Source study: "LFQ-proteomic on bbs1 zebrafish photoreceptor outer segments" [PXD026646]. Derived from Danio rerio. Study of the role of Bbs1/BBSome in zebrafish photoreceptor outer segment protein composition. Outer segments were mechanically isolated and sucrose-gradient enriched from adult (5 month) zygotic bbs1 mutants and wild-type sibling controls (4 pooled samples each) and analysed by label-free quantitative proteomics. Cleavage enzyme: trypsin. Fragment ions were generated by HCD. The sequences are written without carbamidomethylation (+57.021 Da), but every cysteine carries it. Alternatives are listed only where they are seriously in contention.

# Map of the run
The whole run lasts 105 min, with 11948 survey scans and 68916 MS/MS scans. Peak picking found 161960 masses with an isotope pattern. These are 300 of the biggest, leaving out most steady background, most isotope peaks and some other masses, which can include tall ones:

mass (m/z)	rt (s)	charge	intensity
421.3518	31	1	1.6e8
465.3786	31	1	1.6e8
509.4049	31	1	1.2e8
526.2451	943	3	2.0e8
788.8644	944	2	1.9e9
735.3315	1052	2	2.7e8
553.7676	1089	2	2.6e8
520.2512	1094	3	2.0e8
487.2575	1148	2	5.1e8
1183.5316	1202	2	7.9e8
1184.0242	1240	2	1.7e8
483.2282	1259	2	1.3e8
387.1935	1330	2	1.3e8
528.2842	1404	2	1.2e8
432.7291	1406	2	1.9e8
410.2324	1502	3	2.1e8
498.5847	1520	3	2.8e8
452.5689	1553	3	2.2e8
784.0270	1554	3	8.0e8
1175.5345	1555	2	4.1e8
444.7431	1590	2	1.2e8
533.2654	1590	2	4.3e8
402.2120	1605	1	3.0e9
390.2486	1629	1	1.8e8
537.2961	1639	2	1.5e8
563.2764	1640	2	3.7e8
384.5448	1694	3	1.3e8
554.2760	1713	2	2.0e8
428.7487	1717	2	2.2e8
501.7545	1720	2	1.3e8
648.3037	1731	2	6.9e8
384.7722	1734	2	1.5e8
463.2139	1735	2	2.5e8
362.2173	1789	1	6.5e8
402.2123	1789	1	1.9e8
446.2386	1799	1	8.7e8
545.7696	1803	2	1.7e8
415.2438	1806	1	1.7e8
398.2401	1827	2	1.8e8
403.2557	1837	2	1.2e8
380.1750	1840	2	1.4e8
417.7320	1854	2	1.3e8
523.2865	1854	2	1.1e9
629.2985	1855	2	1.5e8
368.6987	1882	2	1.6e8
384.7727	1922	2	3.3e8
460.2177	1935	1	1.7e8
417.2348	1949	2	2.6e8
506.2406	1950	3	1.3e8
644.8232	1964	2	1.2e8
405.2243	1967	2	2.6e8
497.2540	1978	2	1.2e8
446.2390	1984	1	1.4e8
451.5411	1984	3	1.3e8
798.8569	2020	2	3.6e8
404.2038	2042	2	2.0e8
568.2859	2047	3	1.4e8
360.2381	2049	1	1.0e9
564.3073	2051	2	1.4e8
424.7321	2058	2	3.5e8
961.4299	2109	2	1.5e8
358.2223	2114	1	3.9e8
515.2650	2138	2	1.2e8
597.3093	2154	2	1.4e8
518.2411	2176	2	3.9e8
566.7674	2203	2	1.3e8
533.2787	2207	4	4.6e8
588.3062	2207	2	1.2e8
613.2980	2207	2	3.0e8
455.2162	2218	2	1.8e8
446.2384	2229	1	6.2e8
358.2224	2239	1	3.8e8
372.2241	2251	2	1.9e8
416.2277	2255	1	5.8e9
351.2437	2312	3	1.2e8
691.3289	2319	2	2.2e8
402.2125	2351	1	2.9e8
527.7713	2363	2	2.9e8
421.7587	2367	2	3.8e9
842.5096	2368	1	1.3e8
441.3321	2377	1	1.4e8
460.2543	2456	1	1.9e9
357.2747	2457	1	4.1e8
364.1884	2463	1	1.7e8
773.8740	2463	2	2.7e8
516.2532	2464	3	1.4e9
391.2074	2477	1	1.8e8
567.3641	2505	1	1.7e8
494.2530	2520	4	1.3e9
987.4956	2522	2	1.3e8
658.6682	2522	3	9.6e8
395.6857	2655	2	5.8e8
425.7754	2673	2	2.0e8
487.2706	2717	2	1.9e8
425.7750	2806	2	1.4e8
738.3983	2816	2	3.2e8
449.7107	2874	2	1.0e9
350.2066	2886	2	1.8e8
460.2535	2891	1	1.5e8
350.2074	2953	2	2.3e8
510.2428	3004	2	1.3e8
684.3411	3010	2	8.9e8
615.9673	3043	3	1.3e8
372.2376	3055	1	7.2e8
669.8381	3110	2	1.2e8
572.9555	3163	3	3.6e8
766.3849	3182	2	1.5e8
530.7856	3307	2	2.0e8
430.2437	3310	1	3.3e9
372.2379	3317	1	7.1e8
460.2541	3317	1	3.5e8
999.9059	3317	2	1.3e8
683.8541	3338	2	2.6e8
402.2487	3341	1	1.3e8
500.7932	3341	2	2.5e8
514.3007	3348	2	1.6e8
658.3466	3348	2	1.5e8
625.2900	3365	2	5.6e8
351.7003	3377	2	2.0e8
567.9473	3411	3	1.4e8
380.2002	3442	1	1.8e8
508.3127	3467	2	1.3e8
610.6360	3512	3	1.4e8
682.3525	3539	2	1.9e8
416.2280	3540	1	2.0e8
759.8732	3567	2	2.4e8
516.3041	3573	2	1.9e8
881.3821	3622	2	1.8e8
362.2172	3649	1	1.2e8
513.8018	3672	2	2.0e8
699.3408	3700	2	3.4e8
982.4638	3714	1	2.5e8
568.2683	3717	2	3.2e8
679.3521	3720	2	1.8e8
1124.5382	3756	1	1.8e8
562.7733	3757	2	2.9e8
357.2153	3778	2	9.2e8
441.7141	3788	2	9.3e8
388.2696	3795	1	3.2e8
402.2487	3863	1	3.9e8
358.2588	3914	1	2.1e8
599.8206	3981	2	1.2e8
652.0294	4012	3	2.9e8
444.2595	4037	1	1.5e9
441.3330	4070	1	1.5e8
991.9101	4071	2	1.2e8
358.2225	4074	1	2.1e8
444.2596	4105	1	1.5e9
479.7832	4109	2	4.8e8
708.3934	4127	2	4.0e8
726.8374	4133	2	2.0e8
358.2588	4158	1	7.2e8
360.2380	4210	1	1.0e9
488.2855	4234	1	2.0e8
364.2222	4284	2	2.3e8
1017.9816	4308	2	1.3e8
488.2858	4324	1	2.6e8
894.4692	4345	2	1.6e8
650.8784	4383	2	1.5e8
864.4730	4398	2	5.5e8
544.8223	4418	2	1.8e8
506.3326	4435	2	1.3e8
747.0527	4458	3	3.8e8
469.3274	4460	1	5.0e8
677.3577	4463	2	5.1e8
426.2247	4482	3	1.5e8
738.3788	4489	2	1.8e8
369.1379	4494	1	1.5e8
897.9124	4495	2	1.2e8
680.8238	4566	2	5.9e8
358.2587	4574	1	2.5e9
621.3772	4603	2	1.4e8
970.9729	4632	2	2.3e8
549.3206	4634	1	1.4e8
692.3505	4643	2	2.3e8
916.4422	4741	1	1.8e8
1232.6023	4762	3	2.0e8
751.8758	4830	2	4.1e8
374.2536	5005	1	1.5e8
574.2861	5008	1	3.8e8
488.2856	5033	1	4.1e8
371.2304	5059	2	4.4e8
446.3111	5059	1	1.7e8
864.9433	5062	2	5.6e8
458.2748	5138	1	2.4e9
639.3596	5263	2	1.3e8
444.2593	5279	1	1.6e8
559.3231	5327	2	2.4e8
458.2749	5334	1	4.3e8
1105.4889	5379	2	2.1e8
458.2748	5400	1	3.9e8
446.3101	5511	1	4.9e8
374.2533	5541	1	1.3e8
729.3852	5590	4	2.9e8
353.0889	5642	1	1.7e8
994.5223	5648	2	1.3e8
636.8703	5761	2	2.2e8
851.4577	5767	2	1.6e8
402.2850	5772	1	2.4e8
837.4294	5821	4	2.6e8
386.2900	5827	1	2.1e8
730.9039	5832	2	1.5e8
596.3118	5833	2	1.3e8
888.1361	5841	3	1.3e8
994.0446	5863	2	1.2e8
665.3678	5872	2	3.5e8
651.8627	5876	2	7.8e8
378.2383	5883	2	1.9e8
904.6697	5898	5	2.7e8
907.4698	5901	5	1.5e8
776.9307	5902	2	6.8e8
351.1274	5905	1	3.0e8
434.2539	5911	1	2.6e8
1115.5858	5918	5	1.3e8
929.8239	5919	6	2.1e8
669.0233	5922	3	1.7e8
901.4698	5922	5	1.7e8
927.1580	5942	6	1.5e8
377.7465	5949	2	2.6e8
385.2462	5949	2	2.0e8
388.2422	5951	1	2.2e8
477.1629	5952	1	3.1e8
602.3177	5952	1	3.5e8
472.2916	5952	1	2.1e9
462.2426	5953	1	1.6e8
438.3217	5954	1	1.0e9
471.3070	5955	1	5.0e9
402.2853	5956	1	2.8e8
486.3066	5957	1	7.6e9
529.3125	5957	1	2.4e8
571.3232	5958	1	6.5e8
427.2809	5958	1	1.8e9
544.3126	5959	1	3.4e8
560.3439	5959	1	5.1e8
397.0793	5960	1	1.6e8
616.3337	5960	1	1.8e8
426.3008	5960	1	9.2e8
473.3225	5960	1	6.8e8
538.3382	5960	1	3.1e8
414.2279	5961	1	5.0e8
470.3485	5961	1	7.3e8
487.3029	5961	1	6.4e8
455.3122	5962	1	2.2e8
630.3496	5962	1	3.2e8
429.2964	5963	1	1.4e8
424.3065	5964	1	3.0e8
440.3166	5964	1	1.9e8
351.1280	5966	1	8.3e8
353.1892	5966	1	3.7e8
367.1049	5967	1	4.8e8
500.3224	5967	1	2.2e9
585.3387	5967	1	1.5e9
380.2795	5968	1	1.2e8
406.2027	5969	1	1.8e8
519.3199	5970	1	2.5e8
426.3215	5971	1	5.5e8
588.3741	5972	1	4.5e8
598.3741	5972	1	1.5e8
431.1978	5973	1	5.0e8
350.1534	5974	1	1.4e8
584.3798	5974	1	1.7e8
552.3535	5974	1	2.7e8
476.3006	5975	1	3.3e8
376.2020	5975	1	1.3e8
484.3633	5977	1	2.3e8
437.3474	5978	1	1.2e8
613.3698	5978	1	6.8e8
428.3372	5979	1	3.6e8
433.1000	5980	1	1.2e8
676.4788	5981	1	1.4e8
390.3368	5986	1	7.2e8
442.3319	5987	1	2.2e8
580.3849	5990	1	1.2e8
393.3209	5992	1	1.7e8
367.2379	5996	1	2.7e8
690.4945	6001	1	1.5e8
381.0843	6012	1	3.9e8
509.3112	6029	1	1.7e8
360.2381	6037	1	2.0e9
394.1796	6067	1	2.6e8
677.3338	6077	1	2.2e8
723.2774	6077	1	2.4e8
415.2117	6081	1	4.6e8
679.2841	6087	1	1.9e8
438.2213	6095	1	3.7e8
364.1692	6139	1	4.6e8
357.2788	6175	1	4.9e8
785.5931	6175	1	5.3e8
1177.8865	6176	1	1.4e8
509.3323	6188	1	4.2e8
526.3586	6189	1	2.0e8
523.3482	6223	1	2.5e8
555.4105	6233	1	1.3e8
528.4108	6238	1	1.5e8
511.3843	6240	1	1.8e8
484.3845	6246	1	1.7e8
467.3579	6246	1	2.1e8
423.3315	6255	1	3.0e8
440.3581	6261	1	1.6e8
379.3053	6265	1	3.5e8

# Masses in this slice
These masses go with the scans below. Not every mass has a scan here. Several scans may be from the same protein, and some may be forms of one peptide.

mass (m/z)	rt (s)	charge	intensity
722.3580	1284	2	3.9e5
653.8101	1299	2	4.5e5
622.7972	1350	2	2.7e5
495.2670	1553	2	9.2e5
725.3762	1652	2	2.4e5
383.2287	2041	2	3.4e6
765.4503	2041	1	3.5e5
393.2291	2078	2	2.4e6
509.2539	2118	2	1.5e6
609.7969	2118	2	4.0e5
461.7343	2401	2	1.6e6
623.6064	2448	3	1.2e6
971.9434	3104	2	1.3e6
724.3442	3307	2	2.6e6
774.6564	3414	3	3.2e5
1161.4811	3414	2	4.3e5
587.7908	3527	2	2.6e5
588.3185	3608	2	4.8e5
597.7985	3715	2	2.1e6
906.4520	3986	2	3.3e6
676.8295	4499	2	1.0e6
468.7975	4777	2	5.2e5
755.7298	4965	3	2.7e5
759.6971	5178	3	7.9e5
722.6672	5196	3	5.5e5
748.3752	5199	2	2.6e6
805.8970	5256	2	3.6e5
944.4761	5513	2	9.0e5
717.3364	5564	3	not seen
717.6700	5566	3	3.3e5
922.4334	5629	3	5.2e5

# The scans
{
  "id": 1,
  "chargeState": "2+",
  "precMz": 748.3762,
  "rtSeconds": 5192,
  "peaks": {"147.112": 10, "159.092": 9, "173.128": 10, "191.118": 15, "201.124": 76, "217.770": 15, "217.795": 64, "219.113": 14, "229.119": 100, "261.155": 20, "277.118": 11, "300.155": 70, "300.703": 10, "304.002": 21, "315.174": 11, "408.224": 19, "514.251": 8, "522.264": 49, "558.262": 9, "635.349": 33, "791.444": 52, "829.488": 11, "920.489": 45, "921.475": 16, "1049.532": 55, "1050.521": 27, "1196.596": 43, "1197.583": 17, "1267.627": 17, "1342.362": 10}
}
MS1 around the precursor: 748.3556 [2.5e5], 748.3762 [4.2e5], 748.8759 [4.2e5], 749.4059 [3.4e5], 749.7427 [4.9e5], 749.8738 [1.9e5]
Possible identities:
- DLAFEEGVINFNK (confident)
Interpreted peaks:
229.119	b2
201.124	a2
300.155	b3
1049.532	y9
791.444	y7
522.264	y4
920.489	y8
1196.596	y10
635.349	y5
261.155	y2
408.224	y3
1267.627	y11
191.118	internal AF-CO
219.113	internal AF
277.118	internal FE
147.112	y1
558.262	b5-H2O

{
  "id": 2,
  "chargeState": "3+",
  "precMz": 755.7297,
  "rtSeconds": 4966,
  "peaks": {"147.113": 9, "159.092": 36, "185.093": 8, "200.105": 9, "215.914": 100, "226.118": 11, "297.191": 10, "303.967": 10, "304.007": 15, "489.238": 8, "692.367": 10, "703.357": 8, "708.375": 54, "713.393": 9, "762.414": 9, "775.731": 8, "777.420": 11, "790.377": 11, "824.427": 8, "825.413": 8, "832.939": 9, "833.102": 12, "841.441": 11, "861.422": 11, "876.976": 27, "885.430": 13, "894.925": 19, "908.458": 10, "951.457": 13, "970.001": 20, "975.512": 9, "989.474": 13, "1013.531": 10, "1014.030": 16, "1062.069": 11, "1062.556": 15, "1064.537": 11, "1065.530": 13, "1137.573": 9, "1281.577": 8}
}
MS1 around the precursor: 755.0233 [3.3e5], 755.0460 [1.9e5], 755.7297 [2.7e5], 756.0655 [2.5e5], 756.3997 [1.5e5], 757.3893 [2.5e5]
Possible identities:
- AAPSWAQGILSAHNVAQTSLSR (fairly confident)
Interpreted peaks:
159.092	Imm-W
876.976	y17(2+)
970.001	y18(2+)
1014.030	y19(2+) 13C
1065.530	b11-NH3
1064.537	b11-H2O
841.441	y16(2+)
1062.069	y20(2+)
777.420	y15(2+)
692.367	y13(2+)
1013.531	y19(2+)
832.939	y16-NH3(2+)
975.512	y9
762.414	y7

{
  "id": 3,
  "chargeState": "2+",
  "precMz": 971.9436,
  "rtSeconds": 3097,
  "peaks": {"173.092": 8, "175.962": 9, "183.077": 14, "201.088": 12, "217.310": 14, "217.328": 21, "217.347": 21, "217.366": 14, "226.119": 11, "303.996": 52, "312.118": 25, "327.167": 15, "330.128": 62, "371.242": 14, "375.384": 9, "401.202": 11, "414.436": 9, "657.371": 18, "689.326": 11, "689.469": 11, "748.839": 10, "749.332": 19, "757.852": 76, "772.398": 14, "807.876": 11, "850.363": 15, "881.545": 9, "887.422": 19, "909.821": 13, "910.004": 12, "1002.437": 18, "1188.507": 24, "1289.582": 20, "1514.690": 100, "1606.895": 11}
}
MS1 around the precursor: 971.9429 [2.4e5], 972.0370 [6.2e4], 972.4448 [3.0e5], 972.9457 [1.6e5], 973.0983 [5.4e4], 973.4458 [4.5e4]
Possible identities:
- EAEVPQTWDDDGTQPVR (confident)
Interpreted peaks:
1514.690	y13
757.852	y13(2+)
330.128	b3
312.118	b3-H2O
1289.582	y11
749.332	y13-NH3(2+)
887.422	y8
1002.437	y9
657.371	y6
327.167	internal PQT
371.242	y3
772.398	y7
183.077	b2-H2O
201.088	b2
226.119	internal PQ
748.839	y13-H2O(2+)
173.092	a2

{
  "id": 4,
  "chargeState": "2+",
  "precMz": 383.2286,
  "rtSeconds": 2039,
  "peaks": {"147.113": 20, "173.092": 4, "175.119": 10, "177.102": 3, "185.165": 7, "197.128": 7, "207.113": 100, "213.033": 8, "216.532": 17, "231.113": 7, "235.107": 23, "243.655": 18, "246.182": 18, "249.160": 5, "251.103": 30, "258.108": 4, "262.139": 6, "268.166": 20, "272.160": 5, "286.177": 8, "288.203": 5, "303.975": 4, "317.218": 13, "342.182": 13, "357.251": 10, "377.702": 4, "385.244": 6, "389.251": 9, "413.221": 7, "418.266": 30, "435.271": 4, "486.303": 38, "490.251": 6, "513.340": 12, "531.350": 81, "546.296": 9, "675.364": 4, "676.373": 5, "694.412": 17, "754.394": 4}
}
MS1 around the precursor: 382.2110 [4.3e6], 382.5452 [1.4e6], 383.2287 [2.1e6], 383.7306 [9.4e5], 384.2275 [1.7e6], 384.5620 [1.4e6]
Possible identities:
- AYLTAVK (confident)
Interpreted peaks:
207.113	a2
531.350	y5
418.266	y4
235.107	b2
268.166	internal LTA-H2O
147.113	y1
246.182	y2
694.412	y6
317.218	y3
513.340	y5-H2O
286.177	internal LTA
385.244	internal LTAV
272.160	internal TAV
173.092	internal TA

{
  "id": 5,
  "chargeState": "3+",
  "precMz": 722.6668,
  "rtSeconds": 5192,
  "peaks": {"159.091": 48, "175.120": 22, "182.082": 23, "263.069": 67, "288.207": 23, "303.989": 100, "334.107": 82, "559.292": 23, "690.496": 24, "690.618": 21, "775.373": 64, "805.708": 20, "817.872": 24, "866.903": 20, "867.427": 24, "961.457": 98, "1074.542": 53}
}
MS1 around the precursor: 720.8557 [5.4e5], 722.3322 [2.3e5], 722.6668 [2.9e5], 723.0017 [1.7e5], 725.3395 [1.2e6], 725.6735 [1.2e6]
Possible identities:
- M(ox)DAVVEDSDLLWTDFHQK via the M+1 peak (fairly confident)
Interpreted peaks:
961.457	y7
334.107	b3
263.069	b2
775.373	y6
1074.542	y8
159.091	Imm-W
559.292	y4
866.903	y14(2+)

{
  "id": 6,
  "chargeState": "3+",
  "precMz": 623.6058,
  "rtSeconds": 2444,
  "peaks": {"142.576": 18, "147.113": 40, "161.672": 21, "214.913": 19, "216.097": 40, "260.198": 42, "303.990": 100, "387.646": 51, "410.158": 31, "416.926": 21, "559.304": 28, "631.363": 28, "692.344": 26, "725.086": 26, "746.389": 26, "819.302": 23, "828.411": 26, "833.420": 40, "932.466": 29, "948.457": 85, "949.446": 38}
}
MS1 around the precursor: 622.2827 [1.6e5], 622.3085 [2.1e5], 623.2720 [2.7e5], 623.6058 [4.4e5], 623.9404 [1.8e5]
Possible identities:
- AM(ox)HDYNATDSDELELK via the M+1 peak (fairly confident)
Interpreted peaks:
948.457	y8
260.198	y2
833.420	y7
147.113	y1
410.158	b7(2+)
631.363	y5
746.389	y6
819.302	b7

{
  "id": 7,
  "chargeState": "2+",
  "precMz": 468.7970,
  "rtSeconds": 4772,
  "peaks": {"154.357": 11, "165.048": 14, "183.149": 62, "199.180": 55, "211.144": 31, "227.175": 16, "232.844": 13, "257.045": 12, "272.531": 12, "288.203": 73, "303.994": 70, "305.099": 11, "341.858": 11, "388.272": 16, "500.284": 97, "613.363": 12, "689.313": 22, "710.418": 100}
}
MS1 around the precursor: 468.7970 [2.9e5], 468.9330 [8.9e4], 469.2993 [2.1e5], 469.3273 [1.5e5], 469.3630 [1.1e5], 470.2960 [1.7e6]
Possible identities:
- ILPIPDLR (confident)
Interpreted peaks:
710.418	y6
500.284	y4
288.203	y2
183.149	internal LP-CO
199.180	a2
211.144	internal LP
227.175	b2
613.363	y5

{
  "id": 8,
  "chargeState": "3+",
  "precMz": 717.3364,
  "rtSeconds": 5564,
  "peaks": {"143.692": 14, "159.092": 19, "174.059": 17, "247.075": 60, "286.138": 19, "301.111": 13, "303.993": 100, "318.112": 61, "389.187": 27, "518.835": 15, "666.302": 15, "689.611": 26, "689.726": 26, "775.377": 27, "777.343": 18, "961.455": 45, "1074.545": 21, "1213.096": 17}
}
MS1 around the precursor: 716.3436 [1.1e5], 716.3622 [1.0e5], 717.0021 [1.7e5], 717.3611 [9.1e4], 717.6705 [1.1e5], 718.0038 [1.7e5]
Possible identities:
- MDAVVEDSDLLWTDFHQK via the M+1 peak (fairly confident)
Interpreted peaks:
318.112	b3
247.075	b2
961.455	y7
775.377	y6
1074.545	y8
286.138	internal DAV
159.092	Imm-W

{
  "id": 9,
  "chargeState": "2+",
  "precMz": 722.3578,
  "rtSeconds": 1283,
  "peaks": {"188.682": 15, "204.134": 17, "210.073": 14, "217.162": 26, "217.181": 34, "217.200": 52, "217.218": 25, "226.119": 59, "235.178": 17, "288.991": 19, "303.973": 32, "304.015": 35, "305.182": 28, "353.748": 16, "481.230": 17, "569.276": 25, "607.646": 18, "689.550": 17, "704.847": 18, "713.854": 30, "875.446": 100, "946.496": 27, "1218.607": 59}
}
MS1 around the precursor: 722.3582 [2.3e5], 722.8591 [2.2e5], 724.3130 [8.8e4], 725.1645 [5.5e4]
Possible identities:
- PQGGSAAPASESVTGK (fairly confident)
Interpreted peaks:
875.446	y9
1218.607	y14
226.119	b2
305.182	y3
946.496	y10
569.276	b7
204.134	y2

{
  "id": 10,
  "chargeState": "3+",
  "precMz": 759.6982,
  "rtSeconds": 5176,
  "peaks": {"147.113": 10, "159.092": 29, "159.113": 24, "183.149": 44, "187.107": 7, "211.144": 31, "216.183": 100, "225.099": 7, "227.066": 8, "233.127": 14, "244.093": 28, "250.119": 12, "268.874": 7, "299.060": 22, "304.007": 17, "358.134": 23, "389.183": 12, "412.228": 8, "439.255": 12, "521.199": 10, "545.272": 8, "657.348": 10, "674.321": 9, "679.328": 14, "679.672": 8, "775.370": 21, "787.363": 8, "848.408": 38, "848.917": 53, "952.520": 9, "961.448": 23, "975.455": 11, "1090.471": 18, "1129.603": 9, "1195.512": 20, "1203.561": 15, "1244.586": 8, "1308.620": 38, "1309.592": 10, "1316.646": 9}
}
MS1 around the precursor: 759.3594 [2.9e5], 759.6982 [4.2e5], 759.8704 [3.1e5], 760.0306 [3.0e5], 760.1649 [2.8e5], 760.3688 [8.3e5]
Possible identities:
- KMDAVVEDSDLLWTDFHQK (confident)
Interpreted peaks:
159.092	Imm-W
961.448	y7
775.370	y6
1090.471	b10
1203.561	b11
975.455	b9
147.113	y1
1316.646	b12
674.321	y5
545.272	b5
412.228	y3

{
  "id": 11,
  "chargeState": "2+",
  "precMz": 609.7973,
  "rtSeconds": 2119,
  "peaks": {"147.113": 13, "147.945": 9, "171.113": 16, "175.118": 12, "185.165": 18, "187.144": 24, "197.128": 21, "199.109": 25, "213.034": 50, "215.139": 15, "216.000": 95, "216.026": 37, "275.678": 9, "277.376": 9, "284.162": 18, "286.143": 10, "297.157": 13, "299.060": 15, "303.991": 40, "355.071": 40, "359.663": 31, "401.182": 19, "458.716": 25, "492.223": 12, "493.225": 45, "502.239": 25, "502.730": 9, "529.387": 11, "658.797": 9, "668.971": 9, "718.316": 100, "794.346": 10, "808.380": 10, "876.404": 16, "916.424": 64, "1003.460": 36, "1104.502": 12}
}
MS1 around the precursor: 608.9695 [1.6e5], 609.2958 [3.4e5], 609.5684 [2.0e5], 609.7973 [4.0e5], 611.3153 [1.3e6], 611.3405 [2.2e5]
Possible identities:
- LTSPTPEEMGR via the M+1 peak (confident)
Interpreted peaks:
718.316	y6
916.424	y8
493.225	y9-H2O(2+)
1003.460	y9
359.663	y6(2+)
502.239	y9(2+)
458.716	y8(2+)
199.109	internal PT
187.144	a2
197.128	b2-H2O
401.182	y7-H2O(2+)
284.162	b3-H2O
171.113	internal PT-CO
215.139	b2
492.223	y4
1104.502	y10
175.118	y1
286.143	internal TSP

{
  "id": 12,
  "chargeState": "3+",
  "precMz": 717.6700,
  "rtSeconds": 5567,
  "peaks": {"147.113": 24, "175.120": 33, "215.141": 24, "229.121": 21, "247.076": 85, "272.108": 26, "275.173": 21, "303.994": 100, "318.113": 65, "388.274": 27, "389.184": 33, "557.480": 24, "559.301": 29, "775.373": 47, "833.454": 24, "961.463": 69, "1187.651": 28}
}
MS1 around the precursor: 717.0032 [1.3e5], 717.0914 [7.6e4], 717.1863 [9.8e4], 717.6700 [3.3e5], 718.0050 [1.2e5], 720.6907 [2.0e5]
Possible identities:
- MDAVVEDSDLLWTDFHQK via the M+2 peak (fairly confident)
Interpreted peaks:
247.076	b2
961.463	y7
318.113	b3
775.373	y6
559.301	y4
147.113	y1
229.121	internal VE
275.173	y2

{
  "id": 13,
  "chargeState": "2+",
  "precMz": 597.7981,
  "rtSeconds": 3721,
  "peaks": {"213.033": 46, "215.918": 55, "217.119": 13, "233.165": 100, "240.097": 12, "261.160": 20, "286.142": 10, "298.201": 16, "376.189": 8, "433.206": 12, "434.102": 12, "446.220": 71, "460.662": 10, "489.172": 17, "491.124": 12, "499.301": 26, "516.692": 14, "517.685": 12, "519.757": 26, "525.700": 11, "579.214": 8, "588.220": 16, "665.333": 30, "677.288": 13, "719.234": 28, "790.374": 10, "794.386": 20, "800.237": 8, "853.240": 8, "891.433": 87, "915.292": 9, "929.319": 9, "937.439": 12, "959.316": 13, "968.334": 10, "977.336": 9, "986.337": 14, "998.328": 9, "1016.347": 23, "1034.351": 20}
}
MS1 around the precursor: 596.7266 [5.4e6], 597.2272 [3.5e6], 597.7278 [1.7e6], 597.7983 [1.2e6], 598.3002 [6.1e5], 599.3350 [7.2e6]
Possible identities:
- GVFPENFTQR (fairly confident)
Interpreted peaks:
891.433	y7
446.220	y7(2+)
665.333	y5
519.757	y8(2+)
794.386	y6

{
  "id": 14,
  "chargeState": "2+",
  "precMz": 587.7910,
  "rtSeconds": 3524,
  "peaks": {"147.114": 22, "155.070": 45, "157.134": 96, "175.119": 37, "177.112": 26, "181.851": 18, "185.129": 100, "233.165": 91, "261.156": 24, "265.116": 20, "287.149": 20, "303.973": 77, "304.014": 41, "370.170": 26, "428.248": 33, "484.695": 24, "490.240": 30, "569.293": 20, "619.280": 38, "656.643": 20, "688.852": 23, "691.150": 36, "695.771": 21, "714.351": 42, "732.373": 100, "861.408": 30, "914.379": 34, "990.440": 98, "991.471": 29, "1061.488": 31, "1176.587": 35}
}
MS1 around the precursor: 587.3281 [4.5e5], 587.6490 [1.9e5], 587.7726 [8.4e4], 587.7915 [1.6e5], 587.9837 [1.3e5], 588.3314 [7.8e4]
Possible identities:
- LAEELEWER (confident)
Interpreted peaks:
185.129	b2
732.373	y5
990.440	y7
157.134	a2
714.351	y5-H2O
619.280	y4
175.119	y1
1061.488	y8
490.240	y3
861.408	y6

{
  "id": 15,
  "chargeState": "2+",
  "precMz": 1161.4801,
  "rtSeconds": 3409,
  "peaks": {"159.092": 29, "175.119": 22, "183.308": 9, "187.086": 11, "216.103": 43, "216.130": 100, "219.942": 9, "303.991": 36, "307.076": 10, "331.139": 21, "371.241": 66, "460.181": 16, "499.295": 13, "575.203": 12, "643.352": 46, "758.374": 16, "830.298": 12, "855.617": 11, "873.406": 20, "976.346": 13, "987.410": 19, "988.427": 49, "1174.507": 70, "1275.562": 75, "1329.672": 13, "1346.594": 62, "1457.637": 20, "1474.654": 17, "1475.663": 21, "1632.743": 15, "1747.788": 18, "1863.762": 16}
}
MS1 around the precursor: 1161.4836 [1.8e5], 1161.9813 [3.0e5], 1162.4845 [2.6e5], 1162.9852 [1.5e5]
Possible identities:
- SGWEDDGTQATWDDDGSQPVR (confident)
Interpreted peaks:
1275.562	y11
1174.507	y10
371.241	y3
1346.594	y12
988.427	y9
643.352	y6
159.092	Imm-W
175.119	y1
331.139	b3
1475.663	y13 13C
1457.637	y13-NH3
873.406	y8
987.410	y18-H2O(2+)
1474.654	y13
460.181	b4
758.374	y7
1632.743	y15
976.346	b9
499.295	y4
575.203	b5
830.298	b8-H2O

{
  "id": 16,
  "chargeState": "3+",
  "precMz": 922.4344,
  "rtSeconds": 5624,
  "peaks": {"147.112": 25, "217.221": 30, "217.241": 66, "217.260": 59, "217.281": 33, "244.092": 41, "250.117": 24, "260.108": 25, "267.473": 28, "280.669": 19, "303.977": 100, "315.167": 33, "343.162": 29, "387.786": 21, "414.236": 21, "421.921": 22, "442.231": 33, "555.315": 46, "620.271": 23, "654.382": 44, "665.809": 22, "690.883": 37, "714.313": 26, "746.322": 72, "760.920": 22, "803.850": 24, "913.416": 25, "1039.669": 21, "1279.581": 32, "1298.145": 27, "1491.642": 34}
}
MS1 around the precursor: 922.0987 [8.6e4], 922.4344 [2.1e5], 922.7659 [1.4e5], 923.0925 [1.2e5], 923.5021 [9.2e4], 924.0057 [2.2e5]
Possible identities:
- AGDVVLVVNYENPDDQDDGWLM(ox)GVK via the M+1 peak (fairly confident)
Interpreted peaks:
746.322	y13(2+)
555.315	b6
654.382	b7
244.092	b3
1491.642	y13
315.167	a4
442.231	b5
1279.581	y11
343.162	b4
147.112	y1
414.236	a5

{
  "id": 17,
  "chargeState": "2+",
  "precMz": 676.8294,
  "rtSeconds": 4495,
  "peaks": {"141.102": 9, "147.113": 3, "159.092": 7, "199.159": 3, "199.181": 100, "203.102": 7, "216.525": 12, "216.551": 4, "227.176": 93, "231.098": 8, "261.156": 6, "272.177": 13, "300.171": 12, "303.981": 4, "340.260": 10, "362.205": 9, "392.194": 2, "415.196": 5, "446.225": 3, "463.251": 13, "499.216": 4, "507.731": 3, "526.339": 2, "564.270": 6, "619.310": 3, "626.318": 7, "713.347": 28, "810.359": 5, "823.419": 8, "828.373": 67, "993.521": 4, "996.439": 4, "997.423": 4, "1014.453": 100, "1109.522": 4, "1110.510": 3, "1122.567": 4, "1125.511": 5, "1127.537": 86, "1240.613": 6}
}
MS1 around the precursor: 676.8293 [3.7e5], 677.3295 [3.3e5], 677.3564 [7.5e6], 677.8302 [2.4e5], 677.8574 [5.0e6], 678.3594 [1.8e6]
Possible identities:
- TEEGLGFNIMGGK (fairly confident)
Interpreted peaks:
231.098	b2
823.419	y8
203.102	a2
626.318	y12(2+)
261.156	y3
993.521	y10
1122.567	y11
147.113	y1
392.194	y4
Likely also present: LIIWDSYTTNK, charge 2, m/z 677.36; its peaks: b2 227.176, b3 340.260, y3 362.205, y4 463.251, b4 526.339, y6 713.347, y7 828.373, y8 1014.453, y9 1127.537

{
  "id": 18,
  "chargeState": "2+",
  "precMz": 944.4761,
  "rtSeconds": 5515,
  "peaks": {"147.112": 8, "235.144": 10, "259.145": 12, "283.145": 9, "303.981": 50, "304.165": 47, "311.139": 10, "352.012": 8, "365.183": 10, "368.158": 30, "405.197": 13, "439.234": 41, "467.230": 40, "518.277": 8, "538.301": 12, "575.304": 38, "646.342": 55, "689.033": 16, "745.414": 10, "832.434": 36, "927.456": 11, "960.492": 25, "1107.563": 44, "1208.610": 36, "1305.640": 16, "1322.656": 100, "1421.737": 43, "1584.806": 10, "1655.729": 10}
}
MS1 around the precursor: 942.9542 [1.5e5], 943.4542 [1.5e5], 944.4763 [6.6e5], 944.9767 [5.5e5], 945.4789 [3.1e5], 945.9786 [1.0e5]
Possible identities:
- VGFYVNTFQSVAGLEEK (confident)
Interpreted peaks:
1322.656	y12
646.342	y6
304.165	b3
1107.563	y10
1421.737	y13
439.234	a4
467.230	b4
575.304	y5
1208.610	y11
832.434	y8
368.158	internal GFY
960.492	y9
1305.640	y12-NH3
405.197	y3
311.139	internal FY
1584.806	y14
745.414	y7
283.145	internal FY-CO
518.277	y4
147.112	y1

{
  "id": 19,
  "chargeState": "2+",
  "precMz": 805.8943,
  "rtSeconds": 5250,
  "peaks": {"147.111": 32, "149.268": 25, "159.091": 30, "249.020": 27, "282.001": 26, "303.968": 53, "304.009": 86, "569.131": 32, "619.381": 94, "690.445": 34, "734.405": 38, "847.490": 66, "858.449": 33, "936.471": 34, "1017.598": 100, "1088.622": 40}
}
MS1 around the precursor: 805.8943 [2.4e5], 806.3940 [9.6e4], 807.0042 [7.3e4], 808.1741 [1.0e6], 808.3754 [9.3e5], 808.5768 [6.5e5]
Possible identities:
- DMM(ox)EAGILDPYLVK (tentative)
- DM(ox)MEAGILDPYLVK (doubtful)
The fragments leave the site open.
Interpreted peaks for the first candidate:
1017.598	y9
619.381	y5
847.490	y7
1088.622	y10
734.405	y6
147.111	y1

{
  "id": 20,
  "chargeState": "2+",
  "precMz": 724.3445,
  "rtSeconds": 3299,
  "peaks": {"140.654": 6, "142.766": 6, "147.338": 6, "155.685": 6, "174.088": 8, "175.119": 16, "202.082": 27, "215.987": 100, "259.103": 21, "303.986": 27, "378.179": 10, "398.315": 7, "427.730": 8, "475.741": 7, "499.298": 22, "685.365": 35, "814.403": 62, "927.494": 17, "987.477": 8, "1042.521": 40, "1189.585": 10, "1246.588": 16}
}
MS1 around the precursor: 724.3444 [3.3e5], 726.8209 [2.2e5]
Possible identities:
- NSGFDIEGEGPAVR (confident)
Interpreted peaks:
814.403	y8
1042.521	y10
685.365	y7
202.082	b2
499.298	y5
259.103	b3
927.494	y9
1246.588	y12
175.119	y1
1189.585	y11
174.088	a2

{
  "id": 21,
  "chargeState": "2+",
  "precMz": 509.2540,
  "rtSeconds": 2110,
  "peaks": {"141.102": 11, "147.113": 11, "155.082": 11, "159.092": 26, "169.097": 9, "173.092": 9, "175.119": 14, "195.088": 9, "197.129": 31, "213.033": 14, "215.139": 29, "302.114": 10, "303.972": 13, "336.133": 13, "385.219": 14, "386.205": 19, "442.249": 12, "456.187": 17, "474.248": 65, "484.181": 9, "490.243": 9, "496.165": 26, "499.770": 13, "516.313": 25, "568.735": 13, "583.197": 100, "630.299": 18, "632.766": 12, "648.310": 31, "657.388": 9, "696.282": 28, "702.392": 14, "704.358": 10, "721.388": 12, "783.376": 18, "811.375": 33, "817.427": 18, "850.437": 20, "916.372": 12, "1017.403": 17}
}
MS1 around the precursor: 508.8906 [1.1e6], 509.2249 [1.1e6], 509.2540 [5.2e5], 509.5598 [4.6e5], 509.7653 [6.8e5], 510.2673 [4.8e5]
Possible identities:
- EADWIQQK (confident)
Interpreted peaks:
159.092	Imm-W
516.313	y4
386.205	y3-NH3
817.427	y6
702.392	y5
385.219	y3-H2O
147.113	y1
484.181	b4-H2O
173.092	a2

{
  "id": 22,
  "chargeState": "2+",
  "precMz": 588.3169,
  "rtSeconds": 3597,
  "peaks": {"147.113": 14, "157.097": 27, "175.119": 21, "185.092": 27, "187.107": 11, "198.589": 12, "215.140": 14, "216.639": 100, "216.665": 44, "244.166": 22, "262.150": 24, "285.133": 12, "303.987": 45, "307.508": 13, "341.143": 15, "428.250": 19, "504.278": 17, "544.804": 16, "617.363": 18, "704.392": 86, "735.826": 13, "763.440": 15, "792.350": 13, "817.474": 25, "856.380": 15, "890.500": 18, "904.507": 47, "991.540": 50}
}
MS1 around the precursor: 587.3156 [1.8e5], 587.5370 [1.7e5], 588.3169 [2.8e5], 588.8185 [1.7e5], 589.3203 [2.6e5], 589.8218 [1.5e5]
Possible identities:
- SPSSLSLLESR (confident)
Interpreted peaks:
704.392	y6
991.540	y9
904.507	y8
157.097	a2
185.092	b2
817.474	y7
262.150	y2
175.119	y1
617.363	y5
504.278	y4
544.804	y10(2+)
341.143	b4-H2O

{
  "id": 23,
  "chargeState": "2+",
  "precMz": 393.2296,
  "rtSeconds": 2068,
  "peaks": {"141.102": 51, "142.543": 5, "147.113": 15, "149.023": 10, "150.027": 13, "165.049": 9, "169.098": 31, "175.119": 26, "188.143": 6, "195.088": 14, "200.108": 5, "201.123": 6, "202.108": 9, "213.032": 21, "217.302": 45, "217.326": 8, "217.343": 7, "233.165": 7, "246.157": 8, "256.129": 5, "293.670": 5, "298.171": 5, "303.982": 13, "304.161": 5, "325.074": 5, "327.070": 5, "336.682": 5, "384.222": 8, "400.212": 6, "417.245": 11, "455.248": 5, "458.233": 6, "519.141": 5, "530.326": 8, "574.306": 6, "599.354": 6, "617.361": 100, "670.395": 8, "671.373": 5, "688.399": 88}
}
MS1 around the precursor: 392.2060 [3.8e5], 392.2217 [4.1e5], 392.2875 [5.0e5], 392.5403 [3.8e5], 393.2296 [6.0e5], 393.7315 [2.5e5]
Possible identities:
- PASLLER (confident)
Interpreted peaks:
617.361	y5
688.399	y6
141.102	a2
169.098	b2
175.119	y1
417.245	y3
384.222	p-H2O(2+)
530.326	y4
201.123	internal SL
599.354	y5-H2O
671.373	y6-NH3
304.161	y2
256.129	b3

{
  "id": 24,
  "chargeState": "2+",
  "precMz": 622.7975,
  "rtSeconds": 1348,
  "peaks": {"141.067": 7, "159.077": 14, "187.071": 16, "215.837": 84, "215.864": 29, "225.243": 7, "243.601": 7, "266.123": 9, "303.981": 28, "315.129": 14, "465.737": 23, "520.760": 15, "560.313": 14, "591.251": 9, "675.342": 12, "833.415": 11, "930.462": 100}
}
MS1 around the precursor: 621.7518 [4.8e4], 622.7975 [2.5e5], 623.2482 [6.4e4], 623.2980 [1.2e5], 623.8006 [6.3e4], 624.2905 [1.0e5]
Possible identities:
- GEQPSADSGAGIR (fairly confident)
Interpreted peaks:
930.462	y10
465.737	y10(2+)
187.071	b2
520.760	y11-H2O(2+)
560.313	y6
315.129	b3
159.077	a2
675.342	y7
833.415	y9

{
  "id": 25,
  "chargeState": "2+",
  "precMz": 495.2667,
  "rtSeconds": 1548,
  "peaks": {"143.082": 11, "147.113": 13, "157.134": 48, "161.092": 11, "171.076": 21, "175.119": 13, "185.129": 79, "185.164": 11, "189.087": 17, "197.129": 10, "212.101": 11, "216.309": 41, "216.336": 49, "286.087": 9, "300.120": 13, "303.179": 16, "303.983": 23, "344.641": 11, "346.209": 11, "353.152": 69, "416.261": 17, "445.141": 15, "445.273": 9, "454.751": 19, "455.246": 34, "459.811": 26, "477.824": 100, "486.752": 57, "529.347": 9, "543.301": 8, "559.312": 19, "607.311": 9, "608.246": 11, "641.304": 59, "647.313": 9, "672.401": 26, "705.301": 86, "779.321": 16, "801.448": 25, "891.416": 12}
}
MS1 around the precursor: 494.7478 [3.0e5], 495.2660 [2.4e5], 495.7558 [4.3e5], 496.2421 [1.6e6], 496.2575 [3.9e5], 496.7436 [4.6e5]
Possible identities:
- STELNVQAK (confident)
Interpreted peaks:
486.752	p-NH3(2+)
672.401	y6
801.448	y7
171.076	b2-H2O
189.087	b2
300.120	b3-H2O
147.113	y1
161.092	a2
346.209	y3
445.273	y4

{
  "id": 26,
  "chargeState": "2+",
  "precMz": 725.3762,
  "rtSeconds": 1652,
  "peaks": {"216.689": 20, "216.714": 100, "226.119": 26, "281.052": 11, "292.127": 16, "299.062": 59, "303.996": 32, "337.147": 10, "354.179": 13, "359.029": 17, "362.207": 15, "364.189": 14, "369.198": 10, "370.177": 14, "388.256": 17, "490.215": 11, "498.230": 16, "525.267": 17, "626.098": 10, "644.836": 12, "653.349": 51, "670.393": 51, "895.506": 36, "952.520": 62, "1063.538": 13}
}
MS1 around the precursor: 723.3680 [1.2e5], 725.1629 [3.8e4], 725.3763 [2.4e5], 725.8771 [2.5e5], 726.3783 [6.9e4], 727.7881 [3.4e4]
Possible identities:
- SGPQQGPQPGQLGAK (fairly confident)
Interpreted peaks:
952.520	y10
653.349	y13(2+)
670.393	y7
895.506	y9
226.119	internal PQ
388.256	y4
498.230	b5
370.177	b4
1063.538	y11-NH3
354.179	internal PQQ
644.836	y13-NH3(2+)

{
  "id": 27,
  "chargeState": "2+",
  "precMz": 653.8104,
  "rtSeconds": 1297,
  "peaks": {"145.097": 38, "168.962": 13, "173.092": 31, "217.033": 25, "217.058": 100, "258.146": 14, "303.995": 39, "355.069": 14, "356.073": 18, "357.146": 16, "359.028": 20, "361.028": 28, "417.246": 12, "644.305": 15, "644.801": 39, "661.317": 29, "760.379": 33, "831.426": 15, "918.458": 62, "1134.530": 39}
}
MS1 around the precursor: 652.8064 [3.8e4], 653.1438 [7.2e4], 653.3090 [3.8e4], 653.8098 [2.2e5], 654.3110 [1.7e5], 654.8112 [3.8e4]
Possible identities:
- TASESAVDEAAQK (confident)
Interpreted peaks:
918.458	y9
1134.530	y11
644.801	p-H2O(2+)
145.097	a2
760.379	y7
173.092	b2
661.317	y6
831.426	y8
258.146	y2-NH3
417.246	y4

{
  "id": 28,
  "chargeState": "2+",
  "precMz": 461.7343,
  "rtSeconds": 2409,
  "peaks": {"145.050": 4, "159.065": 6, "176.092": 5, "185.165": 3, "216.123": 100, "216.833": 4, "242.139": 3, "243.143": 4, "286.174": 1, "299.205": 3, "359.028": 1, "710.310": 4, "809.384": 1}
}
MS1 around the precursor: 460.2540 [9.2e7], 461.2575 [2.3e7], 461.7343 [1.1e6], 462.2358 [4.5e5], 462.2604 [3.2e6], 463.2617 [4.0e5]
Possible identities:
- LVDFDSAR (fairly confident)
Interpreted peaks:
710.310	y6
185.165	a2
809.384	y7

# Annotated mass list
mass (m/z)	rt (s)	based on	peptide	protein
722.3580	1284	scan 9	PQGGSAAPASESVTGK	pcloa
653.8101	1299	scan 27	TASESAVDEAAQK	pcloa
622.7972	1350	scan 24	GEQPSADSGAGIR	pcloa
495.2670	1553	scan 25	STELNVQAK	pcloa
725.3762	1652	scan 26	SGPQQGPQPGQLGAK	pcloa
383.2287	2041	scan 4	AYLTAVK	bin1a
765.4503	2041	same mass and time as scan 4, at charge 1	AYLTAVK	bin1a
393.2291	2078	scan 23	PASLLER	bin1a
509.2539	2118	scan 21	EADWIQQK	bin1a
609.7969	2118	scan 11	LTSPTPEEMGR via the M+1 peak	cct8
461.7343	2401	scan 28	LVDFDSAR	bin1a
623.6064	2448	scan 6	AM(ox)HDYNATDSDELELK via the M+1 peak	bin1a
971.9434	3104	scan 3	EAEVPQTWDDDGTQPVR	bin1a
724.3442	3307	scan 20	NSGFDIEGEGPAVR	cct8
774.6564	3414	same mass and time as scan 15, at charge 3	SGWEDDGTQATWDDDGSQPVR	bin1a
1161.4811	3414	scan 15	SGWEDDGTQATWDDDGSQPVR	bin1a
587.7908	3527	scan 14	LAEELEWER	pcloa
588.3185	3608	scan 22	SPSSLSLLESR	pcloa
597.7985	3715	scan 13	GVFPENFTQR	bin1a
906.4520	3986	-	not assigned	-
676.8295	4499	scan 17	TEEGLGFNIMGGK	lin7c
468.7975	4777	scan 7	ILPIPDLR	pcloa
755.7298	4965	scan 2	AAPSWAQGILSAHNVAQTSLSR	bin1a
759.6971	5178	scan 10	KMDAVVEDSDLLWTDFHQK	bin1a
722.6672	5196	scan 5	M(ox)DAVVEDSDLLWTDFHQK via the M+1 peak	bin1a
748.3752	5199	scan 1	DLAFEEGVINFNK	bin1a
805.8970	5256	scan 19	DMM(ox)EAGILDPYLVK (site uncertain)	cct8
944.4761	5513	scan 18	VGFYVNTFQSVAGLEEK	bin1a
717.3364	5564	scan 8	MDAVVEDSDLLWTDFHQK via the M+1 peak	bin1a
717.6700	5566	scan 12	MDAVVEDSDLLWTDFHQK via the M+2 peak	bin1a
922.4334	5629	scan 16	AGDVVLVVNYENPDDQDDGWLM(ox)GVK via the M+1 peak	bin1a

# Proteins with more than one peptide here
- Scans 1, 2, 3, 4, 5, 6, 8, 10, 12, 13, 15, 16, 18, 21, 23 and 28: 14 peptides of Myc box-dependent-interacting protein 1 (bin1a, A0A8M3AVR2). These scans cover residues 42-54, 68-74, 100-118, 148-155, 175-203, 236-252, 380-417, 503-551 and 557-566 of its 567 residues.
- Scans 7, 9, 14, 22, 24, 25, 26 and 27: 8 peptides of Protein piccolo isoform X1 (pcloa, A0AC58J9N3). These scans cover residues 95-105, 362-370, 480-494, 567-582, 1794-1806, 2221-2228, 2261-2273 and 3173-3181 of its 4953 residues.
- Scans 11, 19 and 20: 3 peptides of T-complex protein 1 subunit theta isoform X1 (cct8, A0ACD6B7F7). These scans cover residues 336-346 and 477-504 of its 558 residues.